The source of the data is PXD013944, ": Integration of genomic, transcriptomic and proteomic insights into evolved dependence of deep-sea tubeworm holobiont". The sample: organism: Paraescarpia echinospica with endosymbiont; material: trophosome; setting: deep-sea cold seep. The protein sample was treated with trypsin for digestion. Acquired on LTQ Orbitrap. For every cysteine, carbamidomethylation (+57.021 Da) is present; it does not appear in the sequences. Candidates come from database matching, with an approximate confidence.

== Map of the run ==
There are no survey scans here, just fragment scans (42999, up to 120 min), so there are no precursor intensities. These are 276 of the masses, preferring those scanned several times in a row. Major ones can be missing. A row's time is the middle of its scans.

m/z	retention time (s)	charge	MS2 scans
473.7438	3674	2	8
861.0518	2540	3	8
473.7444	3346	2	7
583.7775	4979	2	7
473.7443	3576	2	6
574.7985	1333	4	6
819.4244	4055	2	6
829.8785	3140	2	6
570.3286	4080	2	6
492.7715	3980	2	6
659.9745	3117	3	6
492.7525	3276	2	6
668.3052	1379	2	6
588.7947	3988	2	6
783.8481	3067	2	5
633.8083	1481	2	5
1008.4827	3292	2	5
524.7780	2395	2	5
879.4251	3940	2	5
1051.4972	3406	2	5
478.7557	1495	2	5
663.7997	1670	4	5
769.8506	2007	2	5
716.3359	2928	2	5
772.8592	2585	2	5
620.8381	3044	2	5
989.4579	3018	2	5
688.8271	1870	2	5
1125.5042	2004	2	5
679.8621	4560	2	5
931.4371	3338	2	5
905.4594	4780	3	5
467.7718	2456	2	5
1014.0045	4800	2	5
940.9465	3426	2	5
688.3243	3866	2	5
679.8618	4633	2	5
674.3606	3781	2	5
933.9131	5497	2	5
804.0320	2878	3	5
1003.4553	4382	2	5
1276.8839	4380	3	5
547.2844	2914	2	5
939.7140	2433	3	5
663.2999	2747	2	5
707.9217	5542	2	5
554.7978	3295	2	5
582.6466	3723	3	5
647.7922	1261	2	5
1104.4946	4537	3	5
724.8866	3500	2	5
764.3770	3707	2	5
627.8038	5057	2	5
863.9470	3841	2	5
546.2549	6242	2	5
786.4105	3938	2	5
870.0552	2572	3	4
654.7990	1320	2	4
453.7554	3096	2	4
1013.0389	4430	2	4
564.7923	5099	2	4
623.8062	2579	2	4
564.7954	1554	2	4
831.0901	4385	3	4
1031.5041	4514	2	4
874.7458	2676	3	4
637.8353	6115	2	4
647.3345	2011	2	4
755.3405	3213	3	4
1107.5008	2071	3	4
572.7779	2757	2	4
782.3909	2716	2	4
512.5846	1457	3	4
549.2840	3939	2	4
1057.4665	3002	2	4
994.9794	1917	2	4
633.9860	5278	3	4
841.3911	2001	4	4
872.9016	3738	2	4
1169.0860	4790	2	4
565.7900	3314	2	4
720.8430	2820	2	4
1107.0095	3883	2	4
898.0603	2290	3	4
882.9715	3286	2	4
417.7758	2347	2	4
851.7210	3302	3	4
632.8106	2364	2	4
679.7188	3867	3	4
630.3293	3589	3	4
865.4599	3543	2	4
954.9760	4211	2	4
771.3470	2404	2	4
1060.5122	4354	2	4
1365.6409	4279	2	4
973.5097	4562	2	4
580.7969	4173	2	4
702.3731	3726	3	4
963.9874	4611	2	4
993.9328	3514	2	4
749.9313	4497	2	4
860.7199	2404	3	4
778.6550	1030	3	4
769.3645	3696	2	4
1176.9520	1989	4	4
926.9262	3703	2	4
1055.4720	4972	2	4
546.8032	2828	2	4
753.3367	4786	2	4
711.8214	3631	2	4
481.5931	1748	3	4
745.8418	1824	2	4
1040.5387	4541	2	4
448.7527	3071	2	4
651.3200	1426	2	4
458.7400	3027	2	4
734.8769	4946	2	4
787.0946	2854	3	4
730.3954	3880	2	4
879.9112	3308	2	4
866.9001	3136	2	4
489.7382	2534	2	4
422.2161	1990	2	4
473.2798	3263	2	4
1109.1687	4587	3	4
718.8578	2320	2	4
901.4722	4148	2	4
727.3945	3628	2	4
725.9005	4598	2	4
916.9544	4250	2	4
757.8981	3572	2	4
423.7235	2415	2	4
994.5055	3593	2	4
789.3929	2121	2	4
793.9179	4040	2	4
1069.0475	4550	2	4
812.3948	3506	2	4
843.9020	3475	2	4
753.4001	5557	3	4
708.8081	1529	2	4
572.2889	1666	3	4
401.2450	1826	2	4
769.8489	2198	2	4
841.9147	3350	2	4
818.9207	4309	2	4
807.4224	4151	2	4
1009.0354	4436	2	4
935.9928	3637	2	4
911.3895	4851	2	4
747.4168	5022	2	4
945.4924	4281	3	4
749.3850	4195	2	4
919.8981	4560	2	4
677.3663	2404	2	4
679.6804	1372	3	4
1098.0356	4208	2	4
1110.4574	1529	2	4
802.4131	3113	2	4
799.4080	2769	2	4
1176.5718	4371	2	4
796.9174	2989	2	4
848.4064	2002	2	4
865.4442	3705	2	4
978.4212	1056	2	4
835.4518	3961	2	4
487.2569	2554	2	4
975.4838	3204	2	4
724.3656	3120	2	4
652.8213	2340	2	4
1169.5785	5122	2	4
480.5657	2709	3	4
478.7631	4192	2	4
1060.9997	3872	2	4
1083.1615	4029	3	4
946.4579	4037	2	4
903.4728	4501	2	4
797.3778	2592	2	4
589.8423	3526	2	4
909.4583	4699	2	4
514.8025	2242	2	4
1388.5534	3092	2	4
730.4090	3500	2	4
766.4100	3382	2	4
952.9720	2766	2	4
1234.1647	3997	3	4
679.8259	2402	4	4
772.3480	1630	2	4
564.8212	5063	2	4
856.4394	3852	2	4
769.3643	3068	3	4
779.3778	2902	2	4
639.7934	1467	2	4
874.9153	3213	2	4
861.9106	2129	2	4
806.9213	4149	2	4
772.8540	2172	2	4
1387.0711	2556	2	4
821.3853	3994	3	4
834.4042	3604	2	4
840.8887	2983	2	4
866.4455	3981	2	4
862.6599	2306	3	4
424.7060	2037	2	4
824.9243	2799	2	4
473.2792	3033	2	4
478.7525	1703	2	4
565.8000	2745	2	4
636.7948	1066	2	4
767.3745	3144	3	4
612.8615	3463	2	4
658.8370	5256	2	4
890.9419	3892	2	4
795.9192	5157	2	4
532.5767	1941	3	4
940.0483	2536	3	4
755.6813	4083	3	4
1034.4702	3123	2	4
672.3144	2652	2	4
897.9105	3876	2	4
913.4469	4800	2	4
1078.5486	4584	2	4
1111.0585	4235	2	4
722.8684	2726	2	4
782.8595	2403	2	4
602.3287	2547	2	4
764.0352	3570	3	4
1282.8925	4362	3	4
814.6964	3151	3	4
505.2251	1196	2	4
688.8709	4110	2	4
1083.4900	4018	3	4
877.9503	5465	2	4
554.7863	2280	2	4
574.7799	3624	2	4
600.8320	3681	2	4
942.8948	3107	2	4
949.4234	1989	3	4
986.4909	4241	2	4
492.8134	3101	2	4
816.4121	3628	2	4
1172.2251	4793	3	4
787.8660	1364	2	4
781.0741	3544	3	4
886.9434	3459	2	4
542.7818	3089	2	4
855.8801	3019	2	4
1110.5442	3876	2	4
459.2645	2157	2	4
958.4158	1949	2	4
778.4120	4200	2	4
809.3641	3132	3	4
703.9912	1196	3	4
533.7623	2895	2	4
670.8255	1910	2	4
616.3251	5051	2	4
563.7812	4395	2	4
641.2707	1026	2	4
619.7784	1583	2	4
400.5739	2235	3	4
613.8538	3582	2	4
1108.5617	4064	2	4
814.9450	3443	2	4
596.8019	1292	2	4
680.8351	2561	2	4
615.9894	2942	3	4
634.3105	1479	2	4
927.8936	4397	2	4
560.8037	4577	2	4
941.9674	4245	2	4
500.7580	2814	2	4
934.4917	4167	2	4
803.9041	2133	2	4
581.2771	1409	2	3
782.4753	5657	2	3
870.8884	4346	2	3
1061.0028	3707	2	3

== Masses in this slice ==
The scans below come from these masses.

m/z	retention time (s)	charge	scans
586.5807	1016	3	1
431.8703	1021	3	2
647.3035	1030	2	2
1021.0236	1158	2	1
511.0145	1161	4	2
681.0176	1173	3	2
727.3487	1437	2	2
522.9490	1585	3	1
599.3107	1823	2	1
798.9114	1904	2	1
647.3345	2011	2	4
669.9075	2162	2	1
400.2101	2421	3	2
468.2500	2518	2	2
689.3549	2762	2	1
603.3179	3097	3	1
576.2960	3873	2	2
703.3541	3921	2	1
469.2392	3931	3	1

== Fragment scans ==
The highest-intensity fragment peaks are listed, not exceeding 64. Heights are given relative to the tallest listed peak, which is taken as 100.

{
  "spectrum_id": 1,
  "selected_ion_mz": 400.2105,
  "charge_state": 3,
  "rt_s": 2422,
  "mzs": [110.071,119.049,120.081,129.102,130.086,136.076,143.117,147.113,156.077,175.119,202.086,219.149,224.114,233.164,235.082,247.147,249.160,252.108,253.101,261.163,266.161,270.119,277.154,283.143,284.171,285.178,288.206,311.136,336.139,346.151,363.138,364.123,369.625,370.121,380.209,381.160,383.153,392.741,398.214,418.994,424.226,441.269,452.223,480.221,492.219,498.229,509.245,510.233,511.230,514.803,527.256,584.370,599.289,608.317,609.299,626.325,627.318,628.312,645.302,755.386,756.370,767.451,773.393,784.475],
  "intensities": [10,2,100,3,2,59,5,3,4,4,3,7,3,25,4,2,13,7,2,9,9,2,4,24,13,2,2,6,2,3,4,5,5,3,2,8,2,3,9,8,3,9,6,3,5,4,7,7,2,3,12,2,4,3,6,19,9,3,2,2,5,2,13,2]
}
Candidate peptides:
- FLYFVENHK picked at isotope +2 - confident
Annotation:
| m/z | ion |
|---|---|
| 110.071 | imm. H |
| 120.081 | imm. F |
| 129.102 | y1-H2O |
| 130.086 | y1-NH3 |
| 136.076 | imm. Y |
| 147.113 | y1 |
| 224.114 | int(NH-CO) |
| 233.164 | a2 |
| 249.160 | int(LY-CO) |
| 252.108 | int(NH) |
| 261.163 | b2 |
| 266.161 | y2-H2O |
| 277.154 | int(LY) |
| 284.171 | y2 |
| 398.214 | y3 |
| 424.226 | b3 |
| 480.221 | int(VENH) |
| 509.245 | y4-H2O |
| 510.233 | y4-NH3 |
| 527.256 | y4 |
| 608.317 | y5-H2O |
| 609.299 | y5-NH3 |
| 626.325 | y5 |
| 755.386 | y6-H2O |
| 756.370 | y6-NH3 |
| 773.393 | y6 |

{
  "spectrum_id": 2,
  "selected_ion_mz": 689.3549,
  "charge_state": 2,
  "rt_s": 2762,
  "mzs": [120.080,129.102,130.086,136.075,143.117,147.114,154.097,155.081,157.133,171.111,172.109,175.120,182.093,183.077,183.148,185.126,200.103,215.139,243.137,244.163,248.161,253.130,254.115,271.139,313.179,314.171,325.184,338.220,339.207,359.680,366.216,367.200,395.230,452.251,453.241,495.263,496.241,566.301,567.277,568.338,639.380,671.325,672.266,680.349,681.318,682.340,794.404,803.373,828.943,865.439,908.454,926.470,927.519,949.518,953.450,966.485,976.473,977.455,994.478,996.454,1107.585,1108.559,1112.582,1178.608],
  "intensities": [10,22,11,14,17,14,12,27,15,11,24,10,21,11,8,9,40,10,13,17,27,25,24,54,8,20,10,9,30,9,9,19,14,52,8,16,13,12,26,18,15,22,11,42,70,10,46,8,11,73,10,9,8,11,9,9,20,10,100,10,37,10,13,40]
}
Candidate peptides:
- QAAIEAINN[Deamidated]GFTK - probable
Annotation:
| m/z | ion |
|---|---|
| 120.080 | imm. F |
| 129.102 | y1-H2O |
| 130.086 | y1-NH3 |
| 147.114 | y1 |
| 157.133 | int(AI-CO) |
| 172.109 | a2 |
| 182.093 | b2-H2O |
| 183.077 | b2-NH3 |
| 185.126 | int(AI) |
| 200.103 | b2 |
| 248.161 | y2 |
| 253.130 | b3-H2O |
| 254.115 | b3-NH3 |
| 271.139 | b3 |
| 314.171 | int(AIE) |
| 366.216 | b4-H2O |
| 367.200 | b4-NH3 |
| 395.230 | y3 |
| 452.251 | y4 |
| 495.263 | b5-H2O |
| 496.241 | b5-NH3 |
| 566.301 | b6-H2O |
| 567.277 | y5 |
| 680.349 | p-H2O²⁺ |
| 681.318 | y6 |
| 794.404 | y7 |
| 865.439 | y8 |
| 908.454 | b9-H2O |
| 926.470 | b9 |
| 976.473 | y9-H2O |
| 977.455 | y9-NH3 |
| 994.478 | y9 |
| 1107.585 | y10 |
| 1178.608 | y11 |

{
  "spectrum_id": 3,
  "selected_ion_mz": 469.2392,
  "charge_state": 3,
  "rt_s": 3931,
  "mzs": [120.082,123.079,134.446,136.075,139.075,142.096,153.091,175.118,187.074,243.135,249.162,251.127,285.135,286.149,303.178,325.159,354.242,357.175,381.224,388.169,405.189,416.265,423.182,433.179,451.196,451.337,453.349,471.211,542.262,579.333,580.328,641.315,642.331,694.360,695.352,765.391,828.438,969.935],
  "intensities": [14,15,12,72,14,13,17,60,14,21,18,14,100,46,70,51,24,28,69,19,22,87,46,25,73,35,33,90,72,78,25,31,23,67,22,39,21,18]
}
Candidate peptides:
- FHWAVADYLQR - confident
Annotation:
| m/z | ion |
|---|---|
| 120.082 | imm. F |
| 136.075 | imm. Y |
| 175.118 | y1 |
| 187.074 | int(AD) |
| 285.135 | b2 |
| 286.149 | y2-NH3 |
| 303.178 | y2 |
| 357.175 | int(AVAD) |
| 405.189 | b7-H2O²⁺ |
| 416.265 | y3 |
| 471.211 | b3 |
| 542.262 | b4 |
| 579.333 | y4 |
| 641.315 | b5 |
| 694.360 | y5 |
| 765.391 | y6 |

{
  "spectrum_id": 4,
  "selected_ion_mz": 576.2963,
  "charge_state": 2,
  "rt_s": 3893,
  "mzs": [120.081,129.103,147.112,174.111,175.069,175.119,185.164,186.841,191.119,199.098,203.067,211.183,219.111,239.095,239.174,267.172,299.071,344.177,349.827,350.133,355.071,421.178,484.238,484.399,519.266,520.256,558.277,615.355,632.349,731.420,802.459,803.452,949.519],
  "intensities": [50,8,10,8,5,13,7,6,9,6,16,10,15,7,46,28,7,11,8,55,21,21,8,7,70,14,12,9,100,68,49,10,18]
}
Candidate peptides:
- SDFAVIGTWR - confident
Annotation:
| m/z | ion |
|---|---|
| 120.081 | imm. F |
| 175.069 | a2 |
| 175.119 | y1 |
| 191.119 | int(FA-CO) |
| 203.067 | b2 |
| 219.111 | int(FA) |
| 344.177 | y2-NH3 |
| 350.133 | b3 |
| 421.178 | b4 |
| 519.266 | y4 |
| 632.349 | y5 |
| 731.420 | y6 |
| 802.459 | y7 |
| 949.519 | y8 |

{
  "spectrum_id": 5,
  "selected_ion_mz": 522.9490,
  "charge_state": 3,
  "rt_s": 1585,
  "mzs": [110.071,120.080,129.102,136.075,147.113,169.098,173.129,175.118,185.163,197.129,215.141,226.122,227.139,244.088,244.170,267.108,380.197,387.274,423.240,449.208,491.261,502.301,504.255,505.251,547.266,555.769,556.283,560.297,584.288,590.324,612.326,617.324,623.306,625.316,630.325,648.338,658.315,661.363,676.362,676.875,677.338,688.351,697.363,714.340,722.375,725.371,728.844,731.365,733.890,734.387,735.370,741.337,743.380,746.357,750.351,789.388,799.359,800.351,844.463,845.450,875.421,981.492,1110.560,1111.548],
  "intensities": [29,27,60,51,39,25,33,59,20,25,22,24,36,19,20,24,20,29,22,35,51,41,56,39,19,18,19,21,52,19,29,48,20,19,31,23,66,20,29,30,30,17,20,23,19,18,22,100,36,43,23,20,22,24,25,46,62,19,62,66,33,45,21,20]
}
Candidate peptides:
- VDKIEHLNDDVIR picked at isotope +1 - confident
Annotation:
| m/z | ion |
|---|---|
| 110.071 | imm. H |
| 175.118 | y1 |
| 387.274 | y3 |
| 491.261 | y8²⁺ |
| 502.301 | y4 |
| 547.266 | y9-NH3²⁺ |
| 612.326 | y10²⁺ |
| 617.324 | y5 |
| 676.362 | y11²⁺ |
| 714.340 | y6-NH3 |
| 722.375 | b6 |
| 725.371 | y12-NH3²⁺ |
| 731.365 | y6 |
| 733.890 | y12²⁺ |
| 734.387 | y12²⁺ 13C |
| 844.463 | y7 |
| 981.492 | y8 |
| 1110.560 | y9 |

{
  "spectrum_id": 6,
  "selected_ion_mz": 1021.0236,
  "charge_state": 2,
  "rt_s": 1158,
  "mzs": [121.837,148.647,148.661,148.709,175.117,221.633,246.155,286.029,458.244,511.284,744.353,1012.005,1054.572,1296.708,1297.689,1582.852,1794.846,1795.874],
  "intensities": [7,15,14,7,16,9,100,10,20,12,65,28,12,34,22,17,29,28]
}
Candidate peptides:
- IREETDGGKPTVVAEPDAR picked at isotope +1 - probable
Annotation:
| m/z | ion |
|---|---|
| 175.117 | y1 |
| 246.155 | y2 |
| 458.244 | y4 |
| 744.353 | b6 |
| 1012.005 | p-NH3²⁺ |
| 1054.572 | y10 |
| 1296.708 | y13 |

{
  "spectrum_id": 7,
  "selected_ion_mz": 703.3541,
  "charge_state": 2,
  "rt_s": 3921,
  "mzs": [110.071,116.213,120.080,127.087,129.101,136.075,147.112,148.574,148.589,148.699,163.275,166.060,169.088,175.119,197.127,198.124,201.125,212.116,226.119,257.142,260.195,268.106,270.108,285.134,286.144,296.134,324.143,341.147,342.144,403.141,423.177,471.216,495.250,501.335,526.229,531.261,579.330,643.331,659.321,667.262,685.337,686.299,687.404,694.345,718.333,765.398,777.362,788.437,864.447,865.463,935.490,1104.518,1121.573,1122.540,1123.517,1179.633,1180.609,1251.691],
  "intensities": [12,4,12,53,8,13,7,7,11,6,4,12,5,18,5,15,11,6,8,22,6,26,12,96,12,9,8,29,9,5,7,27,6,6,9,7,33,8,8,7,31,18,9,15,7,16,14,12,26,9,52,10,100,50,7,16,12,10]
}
The same neutral mass as scan 3, at another charge and at about the same time. Recurring here: scan 3's b2, b3, y1, y4, y5 and y6.
Candidate peptides:
- FHWAVADYLQR - confident
Annotation:
| m/z | ion |
|---|---|
| 110.071 | imm. H |
| 120.080 | imm. F |
| 136.075 | imm. Y |
| 175.119 | y1 |
| 257.142 | a2 |
| 285.134 | b2 |
| 324.143 | int(HW) |
| 471.216 | b3 |
| 579.330 | y4 |
| 694.345 | y5 |
| 765.398 | y6 |
| 864.447 | y7 |
| 935.490 | y8 |
| 1121.573 | y9 |

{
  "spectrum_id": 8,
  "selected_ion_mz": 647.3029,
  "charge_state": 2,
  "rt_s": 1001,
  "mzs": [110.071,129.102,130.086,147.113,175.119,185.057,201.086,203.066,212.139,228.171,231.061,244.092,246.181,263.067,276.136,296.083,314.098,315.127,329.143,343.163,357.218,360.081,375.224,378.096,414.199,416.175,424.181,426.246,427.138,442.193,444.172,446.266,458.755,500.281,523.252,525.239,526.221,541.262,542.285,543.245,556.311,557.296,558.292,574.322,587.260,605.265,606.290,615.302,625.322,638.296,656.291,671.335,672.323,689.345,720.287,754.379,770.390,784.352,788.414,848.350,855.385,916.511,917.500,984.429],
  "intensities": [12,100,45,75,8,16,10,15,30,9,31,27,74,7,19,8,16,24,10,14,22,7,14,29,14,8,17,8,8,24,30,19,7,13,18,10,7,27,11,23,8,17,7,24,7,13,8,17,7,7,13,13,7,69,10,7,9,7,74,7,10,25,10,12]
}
Candidate peptides:
- DDM[Oxidation]KVDQAEVK - confident
Annotation:
| m/z | ion |
|---|---|
| 129.102 | y1-H2O |
| 130.086 | y1-NH3 |
| 147.113 | y1 |
| 201.086 | int(AE) |
| 203.066 | a2 |
| 228.171 | y2-H2O |
| 231.061 | b2 |
| 244.092 | int(DQ) |
| 246.181 | y2 |
| 263.067 | int(DM[Oxidation]) |
| 276.136 | int(M[Oxidation]K) |
| 314.098 | b3-CH4SO |
| 315.127 | int(DQA) |
| 329.143 | int(QAE) |
| 343.163 | int(VDQ) |
| 357.218 | y3-H2O |
| 360.081 | b3-H2O |
| 375.224 | y3 |
| 378.096 | b3 |
| 414.199 | int(VDQA) |
| 442.193 | b4-CH4SO |
| 444.172 | int(DQAE) |
| 446.266 | y4 |
| 458.755 | y8²⁺ |
| 541.262 | b5-CH4SO |
| 556.311 | y5-H2O |
| 557.296 | y5-NH3 |
| 574.322 | y5 |
| 605.265 | b5 |
| 615.302 | p-CH4SO²⁺ |
| 638.296 | p-H2O²⁺ |
| 656.291 | b6-CH4SO |
| 671.335 | y6-H2O |
| 672.323 | y6-NH3 |
| 689.345 | y6 |
| 720.287 | b6 |
| 784.352 | b7-CH4SO |
| 788.414 | y7 |
| 848.350 | b7 |
| 855.385 | b8-CH4SO |
| 916.511 | y8 |
| 984.429 | b9-CH4SO |

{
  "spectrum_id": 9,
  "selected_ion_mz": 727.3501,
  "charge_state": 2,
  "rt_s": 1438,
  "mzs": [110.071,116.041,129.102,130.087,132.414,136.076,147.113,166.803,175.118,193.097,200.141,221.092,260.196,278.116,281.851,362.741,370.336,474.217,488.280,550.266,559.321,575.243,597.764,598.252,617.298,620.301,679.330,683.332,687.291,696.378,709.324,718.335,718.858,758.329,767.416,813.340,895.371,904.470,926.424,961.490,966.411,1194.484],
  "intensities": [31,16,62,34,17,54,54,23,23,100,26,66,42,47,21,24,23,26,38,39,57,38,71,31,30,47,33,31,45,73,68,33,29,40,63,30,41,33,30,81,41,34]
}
Candidate peptides:
- GYGSQGHAHANNLK - confident
Annotation:
| m/z | ion |
|---|---|
| 110.071 | imm. H |
| 129.102 | y1-H2O |
| 130.087 | y1-NH3 |
| 136.076 | imm. Y |
| 147.113 | y1 |
| 193.097 | a2 |
| 221.092 | b2 |
| 260.196 | y2 |
| 278.116 | b3 |
| 488.280 | y4 |
| 559.321 | y5 |
| 597.764 | b12²⁺ |
| 617.298 | y12²⁺ |
| 687.291 | b7 |
| 696.378 | y6 |
| 718.335 | p-H2O²⁺ |
| 758.329 | b8 |
| 767.416 | y7 |
| 895.371 | b9 |
| 904.470 | y8 |
| 961.490 | y9 |
| 966.411 | b10 |
| 1194.484 | b12 |

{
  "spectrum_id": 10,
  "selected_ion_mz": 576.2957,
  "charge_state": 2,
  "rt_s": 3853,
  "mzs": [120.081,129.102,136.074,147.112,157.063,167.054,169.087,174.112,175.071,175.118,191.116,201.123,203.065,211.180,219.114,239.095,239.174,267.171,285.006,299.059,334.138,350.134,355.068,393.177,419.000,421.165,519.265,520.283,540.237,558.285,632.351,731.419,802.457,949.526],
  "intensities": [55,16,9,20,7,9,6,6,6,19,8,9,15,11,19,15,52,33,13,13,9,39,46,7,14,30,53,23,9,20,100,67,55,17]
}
The same precursor as scan 4. Recurring here: that scan's b2, b3, y1, y4, y5, y6, y7 and y8.
Candidate peptides:
- SDFAVIGTWR - confident
Annotation:
| m/z | ion |
|---|---|
| 120.081 | imm. F |
| 175.071 | a2 |
| 175.118 | y1 |
| 191.116 | int(FA-CO) |
| 203.065 | b2 |
| 219.114 | int(FA) |
| 334.138 | int(DFA) |
| 350.134 | b3 |
| 393.177 | a4 |
| 421.165 | b4 |
| 519.265 | y4 |
| 632.351 | y5 |
| 731.419 | y6 |
| 802.457 | y7 |
| 949.526 | y8 |

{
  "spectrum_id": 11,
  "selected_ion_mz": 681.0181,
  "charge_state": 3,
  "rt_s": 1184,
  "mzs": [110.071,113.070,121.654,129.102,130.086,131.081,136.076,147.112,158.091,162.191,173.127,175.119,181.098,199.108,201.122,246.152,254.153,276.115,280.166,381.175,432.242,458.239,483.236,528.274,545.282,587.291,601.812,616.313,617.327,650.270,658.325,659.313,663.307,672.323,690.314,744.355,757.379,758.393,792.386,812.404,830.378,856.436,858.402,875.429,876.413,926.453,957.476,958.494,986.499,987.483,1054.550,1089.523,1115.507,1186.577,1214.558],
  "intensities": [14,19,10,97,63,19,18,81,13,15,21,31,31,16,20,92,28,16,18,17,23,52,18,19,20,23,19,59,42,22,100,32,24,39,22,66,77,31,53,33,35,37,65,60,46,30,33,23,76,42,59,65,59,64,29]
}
Candidate peptides:
- IREETDGGKPTVVAEPDAR picked at isotope +1 - confident
Annotation:
| m/z | ion |
|---|---|
| 158.091 | y1-NH3 |
| 175.119 | y1 |
| 181.098 | y3²⁺ |
| 246.152 | y2 |
| 458.239 | y4 |
| 528.274 | b4 |
| 658.325 | y6 |
| 744.355 | b6 |
| 757.379 | y7 |
| 812.404 | y16-H2O²⁺ |
| 856.436 | y8 |
| 858.402 | b8 |
| 958.494 | a9 |
| 986.499 | b9 |
| 1054.550 | y10 |

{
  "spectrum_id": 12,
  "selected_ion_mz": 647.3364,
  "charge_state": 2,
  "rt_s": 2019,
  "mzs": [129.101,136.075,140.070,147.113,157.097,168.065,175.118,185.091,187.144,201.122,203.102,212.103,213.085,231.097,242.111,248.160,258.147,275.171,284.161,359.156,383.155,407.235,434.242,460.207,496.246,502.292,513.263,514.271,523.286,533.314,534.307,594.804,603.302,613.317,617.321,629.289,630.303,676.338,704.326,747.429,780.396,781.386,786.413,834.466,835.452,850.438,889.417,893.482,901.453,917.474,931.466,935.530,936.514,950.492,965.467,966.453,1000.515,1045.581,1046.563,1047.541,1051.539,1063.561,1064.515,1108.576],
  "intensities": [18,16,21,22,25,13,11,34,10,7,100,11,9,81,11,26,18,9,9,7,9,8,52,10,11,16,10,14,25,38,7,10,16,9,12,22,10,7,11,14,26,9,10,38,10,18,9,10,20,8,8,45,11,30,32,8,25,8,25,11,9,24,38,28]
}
Candidate peptides:
- TEQTSTIVWTK - confident
Annotation:
| m/z | ion |
|---|---|
| 129.101 | y1-H2O |
| 147.113 | y1 |
| 203.102 | a2 |
| 213.085 | b2-H2O |
| 231.097 | b2 |
| 248.160 | y2 |
| 359.156 | b3 |
| 434.242 | y3 |
| 460.207 | b4 |
| 523.286 | y9-H2O²⁺ |
| 533.314 | y4 |
| 747.429 | y6 |
| 834.466 | y7 |
| 935.530 | y8 |
| 1045.581 | y9-H2O |
| 1046.563 | y9-NH3 |
| 1063.561 | y9 |

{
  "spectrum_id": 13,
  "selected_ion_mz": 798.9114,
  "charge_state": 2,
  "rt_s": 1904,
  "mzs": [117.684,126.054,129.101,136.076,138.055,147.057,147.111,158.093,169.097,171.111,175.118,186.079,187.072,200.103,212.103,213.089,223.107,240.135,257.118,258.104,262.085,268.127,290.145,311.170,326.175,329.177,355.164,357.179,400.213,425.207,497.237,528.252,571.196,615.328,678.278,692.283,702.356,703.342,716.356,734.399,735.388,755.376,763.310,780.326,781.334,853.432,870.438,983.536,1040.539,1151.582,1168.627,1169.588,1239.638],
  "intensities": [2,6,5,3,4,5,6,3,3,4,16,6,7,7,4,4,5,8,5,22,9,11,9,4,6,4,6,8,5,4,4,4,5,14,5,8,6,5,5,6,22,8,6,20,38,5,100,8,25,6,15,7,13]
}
Candidate peptides:
- ADAVAQGLPASPGAASGR picked at isotope +1 - confident
Annotation:
| m/z | ion |
|---|---|
| 158.093 | y1-NH3 |
| 169.097 | int(PA) |
| 175.118 | y1 |
| 187.072 | b2 |
| 200.103 | int(AQ) |
| 258.104 | b3 |
| 357.179 | b4 |
| 615.328 | y7 |
| 702.356 | y8 |
| 755.376 | y9-H2O |
| 853.432 | y10-NH3 |
| 870.438 | y10 |
| 983.536 | y11 |
| 1040.539 | y12 |
| 1151.582 | y13-NH3 |
| 1168.627 | y13 |
| 1239.638 | y14 |

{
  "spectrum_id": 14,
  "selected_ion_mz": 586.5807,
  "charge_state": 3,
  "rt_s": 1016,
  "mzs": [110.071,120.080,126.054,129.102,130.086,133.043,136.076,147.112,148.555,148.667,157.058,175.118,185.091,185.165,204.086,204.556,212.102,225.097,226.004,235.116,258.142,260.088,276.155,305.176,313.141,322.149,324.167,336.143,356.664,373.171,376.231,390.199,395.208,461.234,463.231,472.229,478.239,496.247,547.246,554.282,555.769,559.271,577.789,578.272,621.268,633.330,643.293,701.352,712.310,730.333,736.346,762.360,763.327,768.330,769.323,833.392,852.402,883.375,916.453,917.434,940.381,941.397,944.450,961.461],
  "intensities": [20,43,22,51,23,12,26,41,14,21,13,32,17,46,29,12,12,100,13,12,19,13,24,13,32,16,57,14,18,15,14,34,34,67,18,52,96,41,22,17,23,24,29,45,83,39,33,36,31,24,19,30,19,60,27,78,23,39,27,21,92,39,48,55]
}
Candidate peptides:
- SHVATMSSGDFCSNEK picked at isotope +1 - probable
Annotation:
| m/z | ion |
|---|---|
| 110.071 | imm. H |
| 120.080 | imm. F |
| 129.102 | y1-H2O |
| 130.086 | y1-NH3 |
| 133.043 | imm. C(cam) |
| 147.112 | y1 |
| 225.097 | b2 |
| 258.142 | y2-H2O |
| 260.088 | int(SGD) |
| 276.155 | y2 |
| 324.167 | b3 |
| 373.171 | y3-NH3 |
| 390.199 | y3 |
| 395.208 | b4 |
| 478.239 | b5-H2O |
| 496.247 | b5 |

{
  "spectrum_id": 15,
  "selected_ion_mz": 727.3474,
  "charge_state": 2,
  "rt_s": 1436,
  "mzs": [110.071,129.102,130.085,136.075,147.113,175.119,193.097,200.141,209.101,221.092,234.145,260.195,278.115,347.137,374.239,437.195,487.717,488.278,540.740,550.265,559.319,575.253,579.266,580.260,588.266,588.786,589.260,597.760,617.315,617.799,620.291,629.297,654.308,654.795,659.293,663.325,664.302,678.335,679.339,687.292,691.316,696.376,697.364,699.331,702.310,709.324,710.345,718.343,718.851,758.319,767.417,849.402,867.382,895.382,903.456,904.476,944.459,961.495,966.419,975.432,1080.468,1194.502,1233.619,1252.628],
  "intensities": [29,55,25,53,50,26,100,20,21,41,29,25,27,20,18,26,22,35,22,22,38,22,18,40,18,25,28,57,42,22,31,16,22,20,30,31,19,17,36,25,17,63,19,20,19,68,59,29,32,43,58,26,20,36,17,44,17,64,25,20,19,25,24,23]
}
The same precursor as scan 9 and at about the same time. The peaks in common include that scan's y1, y2, y4, y5, y6, y7, y8 and y9.
Candidate peptides:
- GYGSQGHAHANNLK - confident
Annotation:
| m/z | ion |
|---|---|
| 110.071 | imm. H |
| 129.102 | y1-H2O |
| 130.085 | y1-NH3 |
| 136.075 | imm. Y |
| 147.113 | y1 |
| 193.097 | a2 |
| 221.092 | b2 |
| 260.195 | y2 |
| 278.115 | b3 |
| 347.137 | b4-H2O |
| 374.239 | y3 |
| 488.278 | y4 |
| 540.740 | b11²⁺ |
| 559.319 | y5 |
| 588.786 | y11²⁺ |
| 597.760 | b12²⁺ |
| 617.315 | y12²⁺ |
| 654.308 | b13²⁺ |
| 659.293 | a7 |
| 679.339 | y6-NH3 |
| 687.292 | b7 |
| 696.376 | y6 |
| 718.343 | p-H2O²⁺ |
| 718.851 | p-NH3²⁺ |
| 758.319 | b8 |
| 767.417 | y7 |
| 867.382 | a9 |
| 895.382 | b9 |
| 904.476 | y8 |
| 944.459 | y9-NH3 |
| 961.495 | y9 |
| 966.419 | b10 |
| 1080.468 | b11 |
| 1194.502 | b12 |
| 1233.619 | y12 |

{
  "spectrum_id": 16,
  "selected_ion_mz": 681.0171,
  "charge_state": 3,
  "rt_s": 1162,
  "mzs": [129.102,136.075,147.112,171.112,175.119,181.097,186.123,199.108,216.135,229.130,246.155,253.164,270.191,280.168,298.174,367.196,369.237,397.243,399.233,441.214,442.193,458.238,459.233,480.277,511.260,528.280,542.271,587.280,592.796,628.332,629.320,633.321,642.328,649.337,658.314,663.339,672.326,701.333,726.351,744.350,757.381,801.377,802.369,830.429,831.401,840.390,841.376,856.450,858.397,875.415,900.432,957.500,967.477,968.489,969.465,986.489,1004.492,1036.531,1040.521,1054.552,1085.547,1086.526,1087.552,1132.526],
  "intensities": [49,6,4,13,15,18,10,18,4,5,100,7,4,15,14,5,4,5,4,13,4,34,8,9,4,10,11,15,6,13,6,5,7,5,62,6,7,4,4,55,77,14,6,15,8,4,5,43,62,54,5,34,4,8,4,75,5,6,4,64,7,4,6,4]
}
Candidate peptides:
- IREETDGGKPTVVAEPDAR picked at isotope +1 - confident
Annotation:
| m/z | ion |
|---|---|
| 171.112 | int(VA) |
| 175.119 | y1 |
| 181.097 | y3²⁺ |
| 186.123 | int(GK) |
| 199.108 | int(PT) |
| 229.130 | y2-NH3 |
| 246.155 | y2 |
| 253.164 | b2-NH3 |
| 270.191 | b2 |
| 298.174 | int(PTV) |
| 397.243 | int(PTVV) |
| 399.233 | b3 |
| 441.214 | y4-NH3 |
| 458.238 | y4 |
| 511.260 | b4-NH3 |
| 528.280 | b4 |
| 542.271 | b10²⁺ |
| 587.280 | y5 |
| 592.796 | b11²⁺ |
| 629.320 | b5 |
| 633.321 | b12-H2O²⁺ |
| 642.328 | b12²⁺ |
| 658.314 | y6 |
| 726.351 | b6-H2O |
| 744.350 | b6 |
| 757.381 | y7 |
| 801.377 | b7 |
| 840.390 | b8-H2O |
| 841.376 | b8-NH3 |
| 856.450 | y8 |
| 858.397 | b8 |
| 957.500 | y9 |
| 968.489 | b9-H2O |
| 969.465 | b9-NH3 |
| 986.489 | b9 |
| 1036.531 | y10-H2O |
| 1054.552 | y10 |

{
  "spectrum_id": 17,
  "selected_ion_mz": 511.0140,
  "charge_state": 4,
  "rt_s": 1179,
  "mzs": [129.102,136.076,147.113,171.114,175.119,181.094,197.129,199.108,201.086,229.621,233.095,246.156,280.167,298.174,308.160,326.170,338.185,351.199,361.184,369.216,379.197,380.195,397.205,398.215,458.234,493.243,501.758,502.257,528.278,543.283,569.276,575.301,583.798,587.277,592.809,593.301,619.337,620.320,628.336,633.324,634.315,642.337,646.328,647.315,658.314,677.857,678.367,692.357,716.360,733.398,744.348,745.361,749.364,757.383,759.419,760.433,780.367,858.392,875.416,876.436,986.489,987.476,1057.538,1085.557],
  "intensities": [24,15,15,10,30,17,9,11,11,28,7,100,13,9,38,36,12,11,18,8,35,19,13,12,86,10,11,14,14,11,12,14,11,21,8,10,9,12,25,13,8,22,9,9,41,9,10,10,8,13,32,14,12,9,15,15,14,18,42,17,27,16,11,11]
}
Candidate peptides:
- IREETDGGKPTVVAEPDAR picked at isotope +1 - confident
Annotation:
| m/z | ion |
|---|---|
| 171.114 | int(VA) |
| 175.119 | y1 |
| 181.094 | y3²⁺ |
| 199.108 | int(PT) |
| 201.086 | int(AE) |
| 229.621 | y4²⁺ |
| 246.156 | y2 |
| 280.167 | int(PTV-H2O) |
| 298.174 | int(PTV) |
| 361.184 | y3 |
| 379.197 | y7²⁺ |
| 397.205 | int(VAEP) |
| 458.234 | y4 |
| 528.278 | b4 |
| 583.798 | b11-H2O²⁺ |
| 587.277 | y5 |
| 633.324 | b12-H2O²⁺ |
| 642.337 | b12²⁺ |
| 658.314 | y6 |
| 716.360 | a6 |
| 744.348 | b6 |
| 757.383 | y7 |
| 858.392 | b8 |
| 986.489 | b9 |

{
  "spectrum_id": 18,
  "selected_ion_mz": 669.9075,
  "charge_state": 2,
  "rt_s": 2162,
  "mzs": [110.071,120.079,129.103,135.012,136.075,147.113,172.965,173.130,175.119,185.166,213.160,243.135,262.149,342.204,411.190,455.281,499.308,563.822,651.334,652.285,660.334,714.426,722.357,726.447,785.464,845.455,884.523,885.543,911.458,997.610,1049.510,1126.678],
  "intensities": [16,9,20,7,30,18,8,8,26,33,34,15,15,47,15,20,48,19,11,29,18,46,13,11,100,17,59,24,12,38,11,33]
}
Candidate peptides:
- VLELVASKPNLR - confident
Annotation:
| m/z | ion |
|---|---|
| 175.119 | y1 |
| 185.166 | a2 |
| 213.160 | b2 |
| 243.135 | int(LE) |
| 342.204 | b3 |
| 455.281 | b4 |
| 499.308 | y4 |
| 563.822 | y10²⁺ |
| 714.426 | y6 |
| 785.464 | y7 |
| 884.523 | y8 |
| 997.610 | y9 |
| 1126.678 | y10 |

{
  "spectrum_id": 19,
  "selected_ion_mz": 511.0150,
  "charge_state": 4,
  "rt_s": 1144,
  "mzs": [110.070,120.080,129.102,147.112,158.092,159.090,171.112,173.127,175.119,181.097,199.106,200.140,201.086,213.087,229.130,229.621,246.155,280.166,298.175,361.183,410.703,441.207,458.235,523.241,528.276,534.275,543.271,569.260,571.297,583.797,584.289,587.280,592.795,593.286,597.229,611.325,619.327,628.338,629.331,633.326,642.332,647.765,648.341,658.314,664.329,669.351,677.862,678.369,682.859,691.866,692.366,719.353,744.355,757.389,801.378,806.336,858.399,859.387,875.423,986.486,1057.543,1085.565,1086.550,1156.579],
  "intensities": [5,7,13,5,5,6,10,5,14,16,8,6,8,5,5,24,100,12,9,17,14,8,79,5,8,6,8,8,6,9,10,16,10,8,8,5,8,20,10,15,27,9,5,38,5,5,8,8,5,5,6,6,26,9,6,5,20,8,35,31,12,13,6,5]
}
Candidate peptides:
- IREETDGGKPTVVAEPDAR picked at isotope +1 - confident
Annotation:
| m/z | ion |
|---|---|
| 158.092 | y1-NH3 |
| 171.112 | int(VA) |
| 175.119 | y1 |
| 181.097 | y3²⁺ |
| 199.106 | int(PT) |
| 201.086 | int(AE) |
| 213.087 | int(PD) |
| 229.130 | y2-NH3 |
| 229.621 | y4²⁺ |
| 246.155 | y2 |
| 280.166 | int(PTV-H2O) |
| 298.175 | int(PTV) |
| 361.183 | y3 |
| 441.207 | y4-NH3 |
| 458.235 | y4 |
| 528.276 | b4 |
| 569.260 | y5-H2O |
| 583.797 | b11-H2O²⁺ |
| 584.289 | b11-NH3²⁺ |
| 587.280 | y5 |
| 592.795 | b11²⁺ |
| 629.331 | b5 |
| 633.326 | b12-H2O²⁺ |
| 642.332 | b12²⁺ |
| 658.314 | y6 |
| 682.859 | b13-H2O²⁺ |
| 691.866 | b13²⁺ |
| 692.366 | b13²⁺ 13C |
| 744.355 | b6 |
| 757.389 | y7 |
| 801.378 | b7 |
| 858.399 | b8 |
| 986.486 | b9 |

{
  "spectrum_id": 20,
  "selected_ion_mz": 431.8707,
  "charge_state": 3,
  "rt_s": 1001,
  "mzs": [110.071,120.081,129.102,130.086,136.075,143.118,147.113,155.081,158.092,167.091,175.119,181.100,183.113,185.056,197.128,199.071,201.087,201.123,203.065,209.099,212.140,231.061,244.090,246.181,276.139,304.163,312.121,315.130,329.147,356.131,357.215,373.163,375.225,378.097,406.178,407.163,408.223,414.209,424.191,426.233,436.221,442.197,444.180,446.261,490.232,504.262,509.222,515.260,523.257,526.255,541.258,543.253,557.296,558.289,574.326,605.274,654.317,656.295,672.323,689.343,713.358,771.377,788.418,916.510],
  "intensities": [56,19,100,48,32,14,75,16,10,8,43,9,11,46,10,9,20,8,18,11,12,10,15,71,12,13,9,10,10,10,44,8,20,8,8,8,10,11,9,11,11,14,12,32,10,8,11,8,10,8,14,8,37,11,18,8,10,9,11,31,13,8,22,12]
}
Same neutral mass as scan 8, at another charge and at about the same time. The peaks in common include that scan's y1, y2, y3, y4, y5, y6, y7 and y8.
Candidate peptides:
- DDM[Oxidation]KVDQAEVK - confident
Annotation:
| m/z | ion |
|---|---|
| 129.102 | y1-H2O |
| 130.086 | y1-NH3 |
| 147.113 | y1 |
| 203.065 | a2 |
| 231.061 | b2 |
| 246.181 | y2 |
| 315.130 | int(DQA) |
| 329.147 | int(QAE) |
| 357.215 | y3-H2O |
| 375.225 | y3 |
| 378.097 | b3 |
| 442.197 | b4-CH4SO |
| 446.261 | y4 |
| 490.232 | int(DM[Oxidation]KV) |
| 541.258 | b5-CH4SO |
| 557.296 | y5-NH3 |
| 574.326 | y5 |
| 672.323 | y6-NH3 |
| 689.343 | y6 |
| 788.418 | y7 |
| 916.510 | y8 |

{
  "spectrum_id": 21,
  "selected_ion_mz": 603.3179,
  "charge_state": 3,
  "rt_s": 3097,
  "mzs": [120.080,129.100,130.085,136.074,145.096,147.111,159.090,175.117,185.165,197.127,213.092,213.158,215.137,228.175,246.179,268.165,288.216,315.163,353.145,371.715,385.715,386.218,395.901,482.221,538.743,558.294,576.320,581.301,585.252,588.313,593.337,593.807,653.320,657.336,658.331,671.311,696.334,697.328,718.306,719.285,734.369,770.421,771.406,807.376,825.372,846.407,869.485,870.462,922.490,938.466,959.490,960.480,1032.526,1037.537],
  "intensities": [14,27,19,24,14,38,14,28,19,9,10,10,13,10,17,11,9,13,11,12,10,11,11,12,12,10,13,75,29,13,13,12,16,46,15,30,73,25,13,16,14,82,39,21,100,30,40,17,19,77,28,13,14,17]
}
Candidate peptides:
- M[Oxidation]NKPAVLVLEDGTTFR picked at isotope +1 - probable
Annotation:
| m/z | ion |
|---|---|
| 120.080 | imm. F |
| 175.117 | y1 |
| 185.165 | int(VL-CO) |
| 213.158 | int(VL) |
| 268.165 | int(PAV) |
| 385.715 | b7²⁺ |
| 386.218 | b7²⁺ 13C |
| 581.301 | y5 |
| 593.337 | b6-CH4SO |
| 657.336 | b6 |
| 696.334 | y6 |
| 734.369 | b14-H2O²⁺ |
| 770.421 | b7 |
| 807.376 | y7-H2O |
| 825.372 | y7 |
| 869.485 | b8 |
| 938.466 | y8 |
| 1037.537 | y9 |

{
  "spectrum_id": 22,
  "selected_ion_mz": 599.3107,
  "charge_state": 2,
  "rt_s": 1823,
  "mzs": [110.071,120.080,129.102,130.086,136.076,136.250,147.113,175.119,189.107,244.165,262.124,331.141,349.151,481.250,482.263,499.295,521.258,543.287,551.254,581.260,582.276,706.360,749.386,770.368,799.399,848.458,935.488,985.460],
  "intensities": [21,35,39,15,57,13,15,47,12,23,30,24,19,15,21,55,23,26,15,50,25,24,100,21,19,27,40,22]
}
Candidate peptides:
- FNSVSYPVQR picked at isotope +1 - confident
Annotation:
| m/z | ion |
|---|---|
| 120.080 | imm. F |
| 136.076 | imm. Y |
| 175.119 | y1 |
| 262.124 | b2 |
| 331.141 | b3-H2O |
| 349.151 | b3 |
| 482.263 | y4-NH3 |
| 499.295 | y4 |
| 749.386 | y6 |
| 848.458 | y7 |
| 935.488 | y8 |

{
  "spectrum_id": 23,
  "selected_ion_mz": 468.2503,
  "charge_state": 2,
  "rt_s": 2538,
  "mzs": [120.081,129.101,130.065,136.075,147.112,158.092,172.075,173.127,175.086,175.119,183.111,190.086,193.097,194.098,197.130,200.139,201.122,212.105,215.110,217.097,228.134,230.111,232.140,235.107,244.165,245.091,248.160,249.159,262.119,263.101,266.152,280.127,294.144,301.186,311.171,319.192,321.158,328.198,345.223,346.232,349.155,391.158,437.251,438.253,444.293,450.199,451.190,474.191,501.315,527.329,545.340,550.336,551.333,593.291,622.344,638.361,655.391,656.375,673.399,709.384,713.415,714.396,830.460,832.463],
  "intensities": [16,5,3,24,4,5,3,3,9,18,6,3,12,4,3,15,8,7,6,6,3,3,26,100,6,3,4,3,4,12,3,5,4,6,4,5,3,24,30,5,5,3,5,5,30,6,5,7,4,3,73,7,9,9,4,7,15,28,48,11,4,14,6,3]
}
Candidate peptides:
- DFQTVIGR - confident
Annotation:
| m/z | ion |
|---|---|
| 120.081 | imm. F |
| 158.092 | y1-NH3 |
| 173.127 | int(TV-CO) |
| 175.119 | y1 |
| 183.111 | int(TV-H2O) |
| 201.122 | int(TV) |
| 232.140 | y2 |
| 235.107 | a2 |
| 245.091 | b2-H2O |
| 263.101 | b2 |
| 328.198 | y3-NH3 |
| 345.223 | y3 |
| 391.158 | b3 |
| 444.293 | y4 |
| 527.329 | y5-H2O |
| 545.340 | y5 |
| 655.391 | y6-H2O |
| 656.375 | y6-NH3 |
| 673.399 | y6 |

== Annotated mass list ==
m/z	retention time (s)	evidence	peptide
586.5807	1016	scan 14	SHVATMSSGDFCSNEK picked at isotope +1
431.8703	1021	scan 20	DDM[Oxidation]KVDQAEVK
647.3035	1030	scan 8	DDM[Oxidation]KVDQAEVK
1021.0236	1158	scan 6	IREETDGGKPTVVAEPDAR picked at isotope +1
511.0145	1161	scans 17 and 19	IREETDGGKPTVVAEPDAR picked at isotope +1
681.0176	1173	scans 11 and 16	IREETDGGKPTVVAEPDAR picked at isotope +1
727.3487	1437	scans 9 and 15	GYGSQGHAHANNLK
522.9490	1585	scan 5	VDKIEHLNDDVIR picked at isotope +1
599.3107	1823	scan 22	FNSVSYPVQR picked at isotope +1
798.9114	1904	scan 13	ADAVAQGLPASPGAASGR picked at isotope +1
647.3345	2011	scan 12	TEQTSTIVWTK
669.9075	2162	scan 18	VLELVASKPNLR
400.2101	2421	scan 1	FLYFVENHK picked at isotope +2
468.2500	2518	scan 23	DFQTVIGR
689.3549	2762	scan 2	QAAIEAINN[Deamidated]GFTK
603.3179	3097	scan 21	M[Oxidation]NKPAVLVLEDGTTFR picked at isotope +1
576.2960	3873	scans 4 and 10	SDFAVIGTWR
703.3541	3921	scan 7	FHWAVADYLQR
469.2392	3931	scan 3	FHWAVADYLQR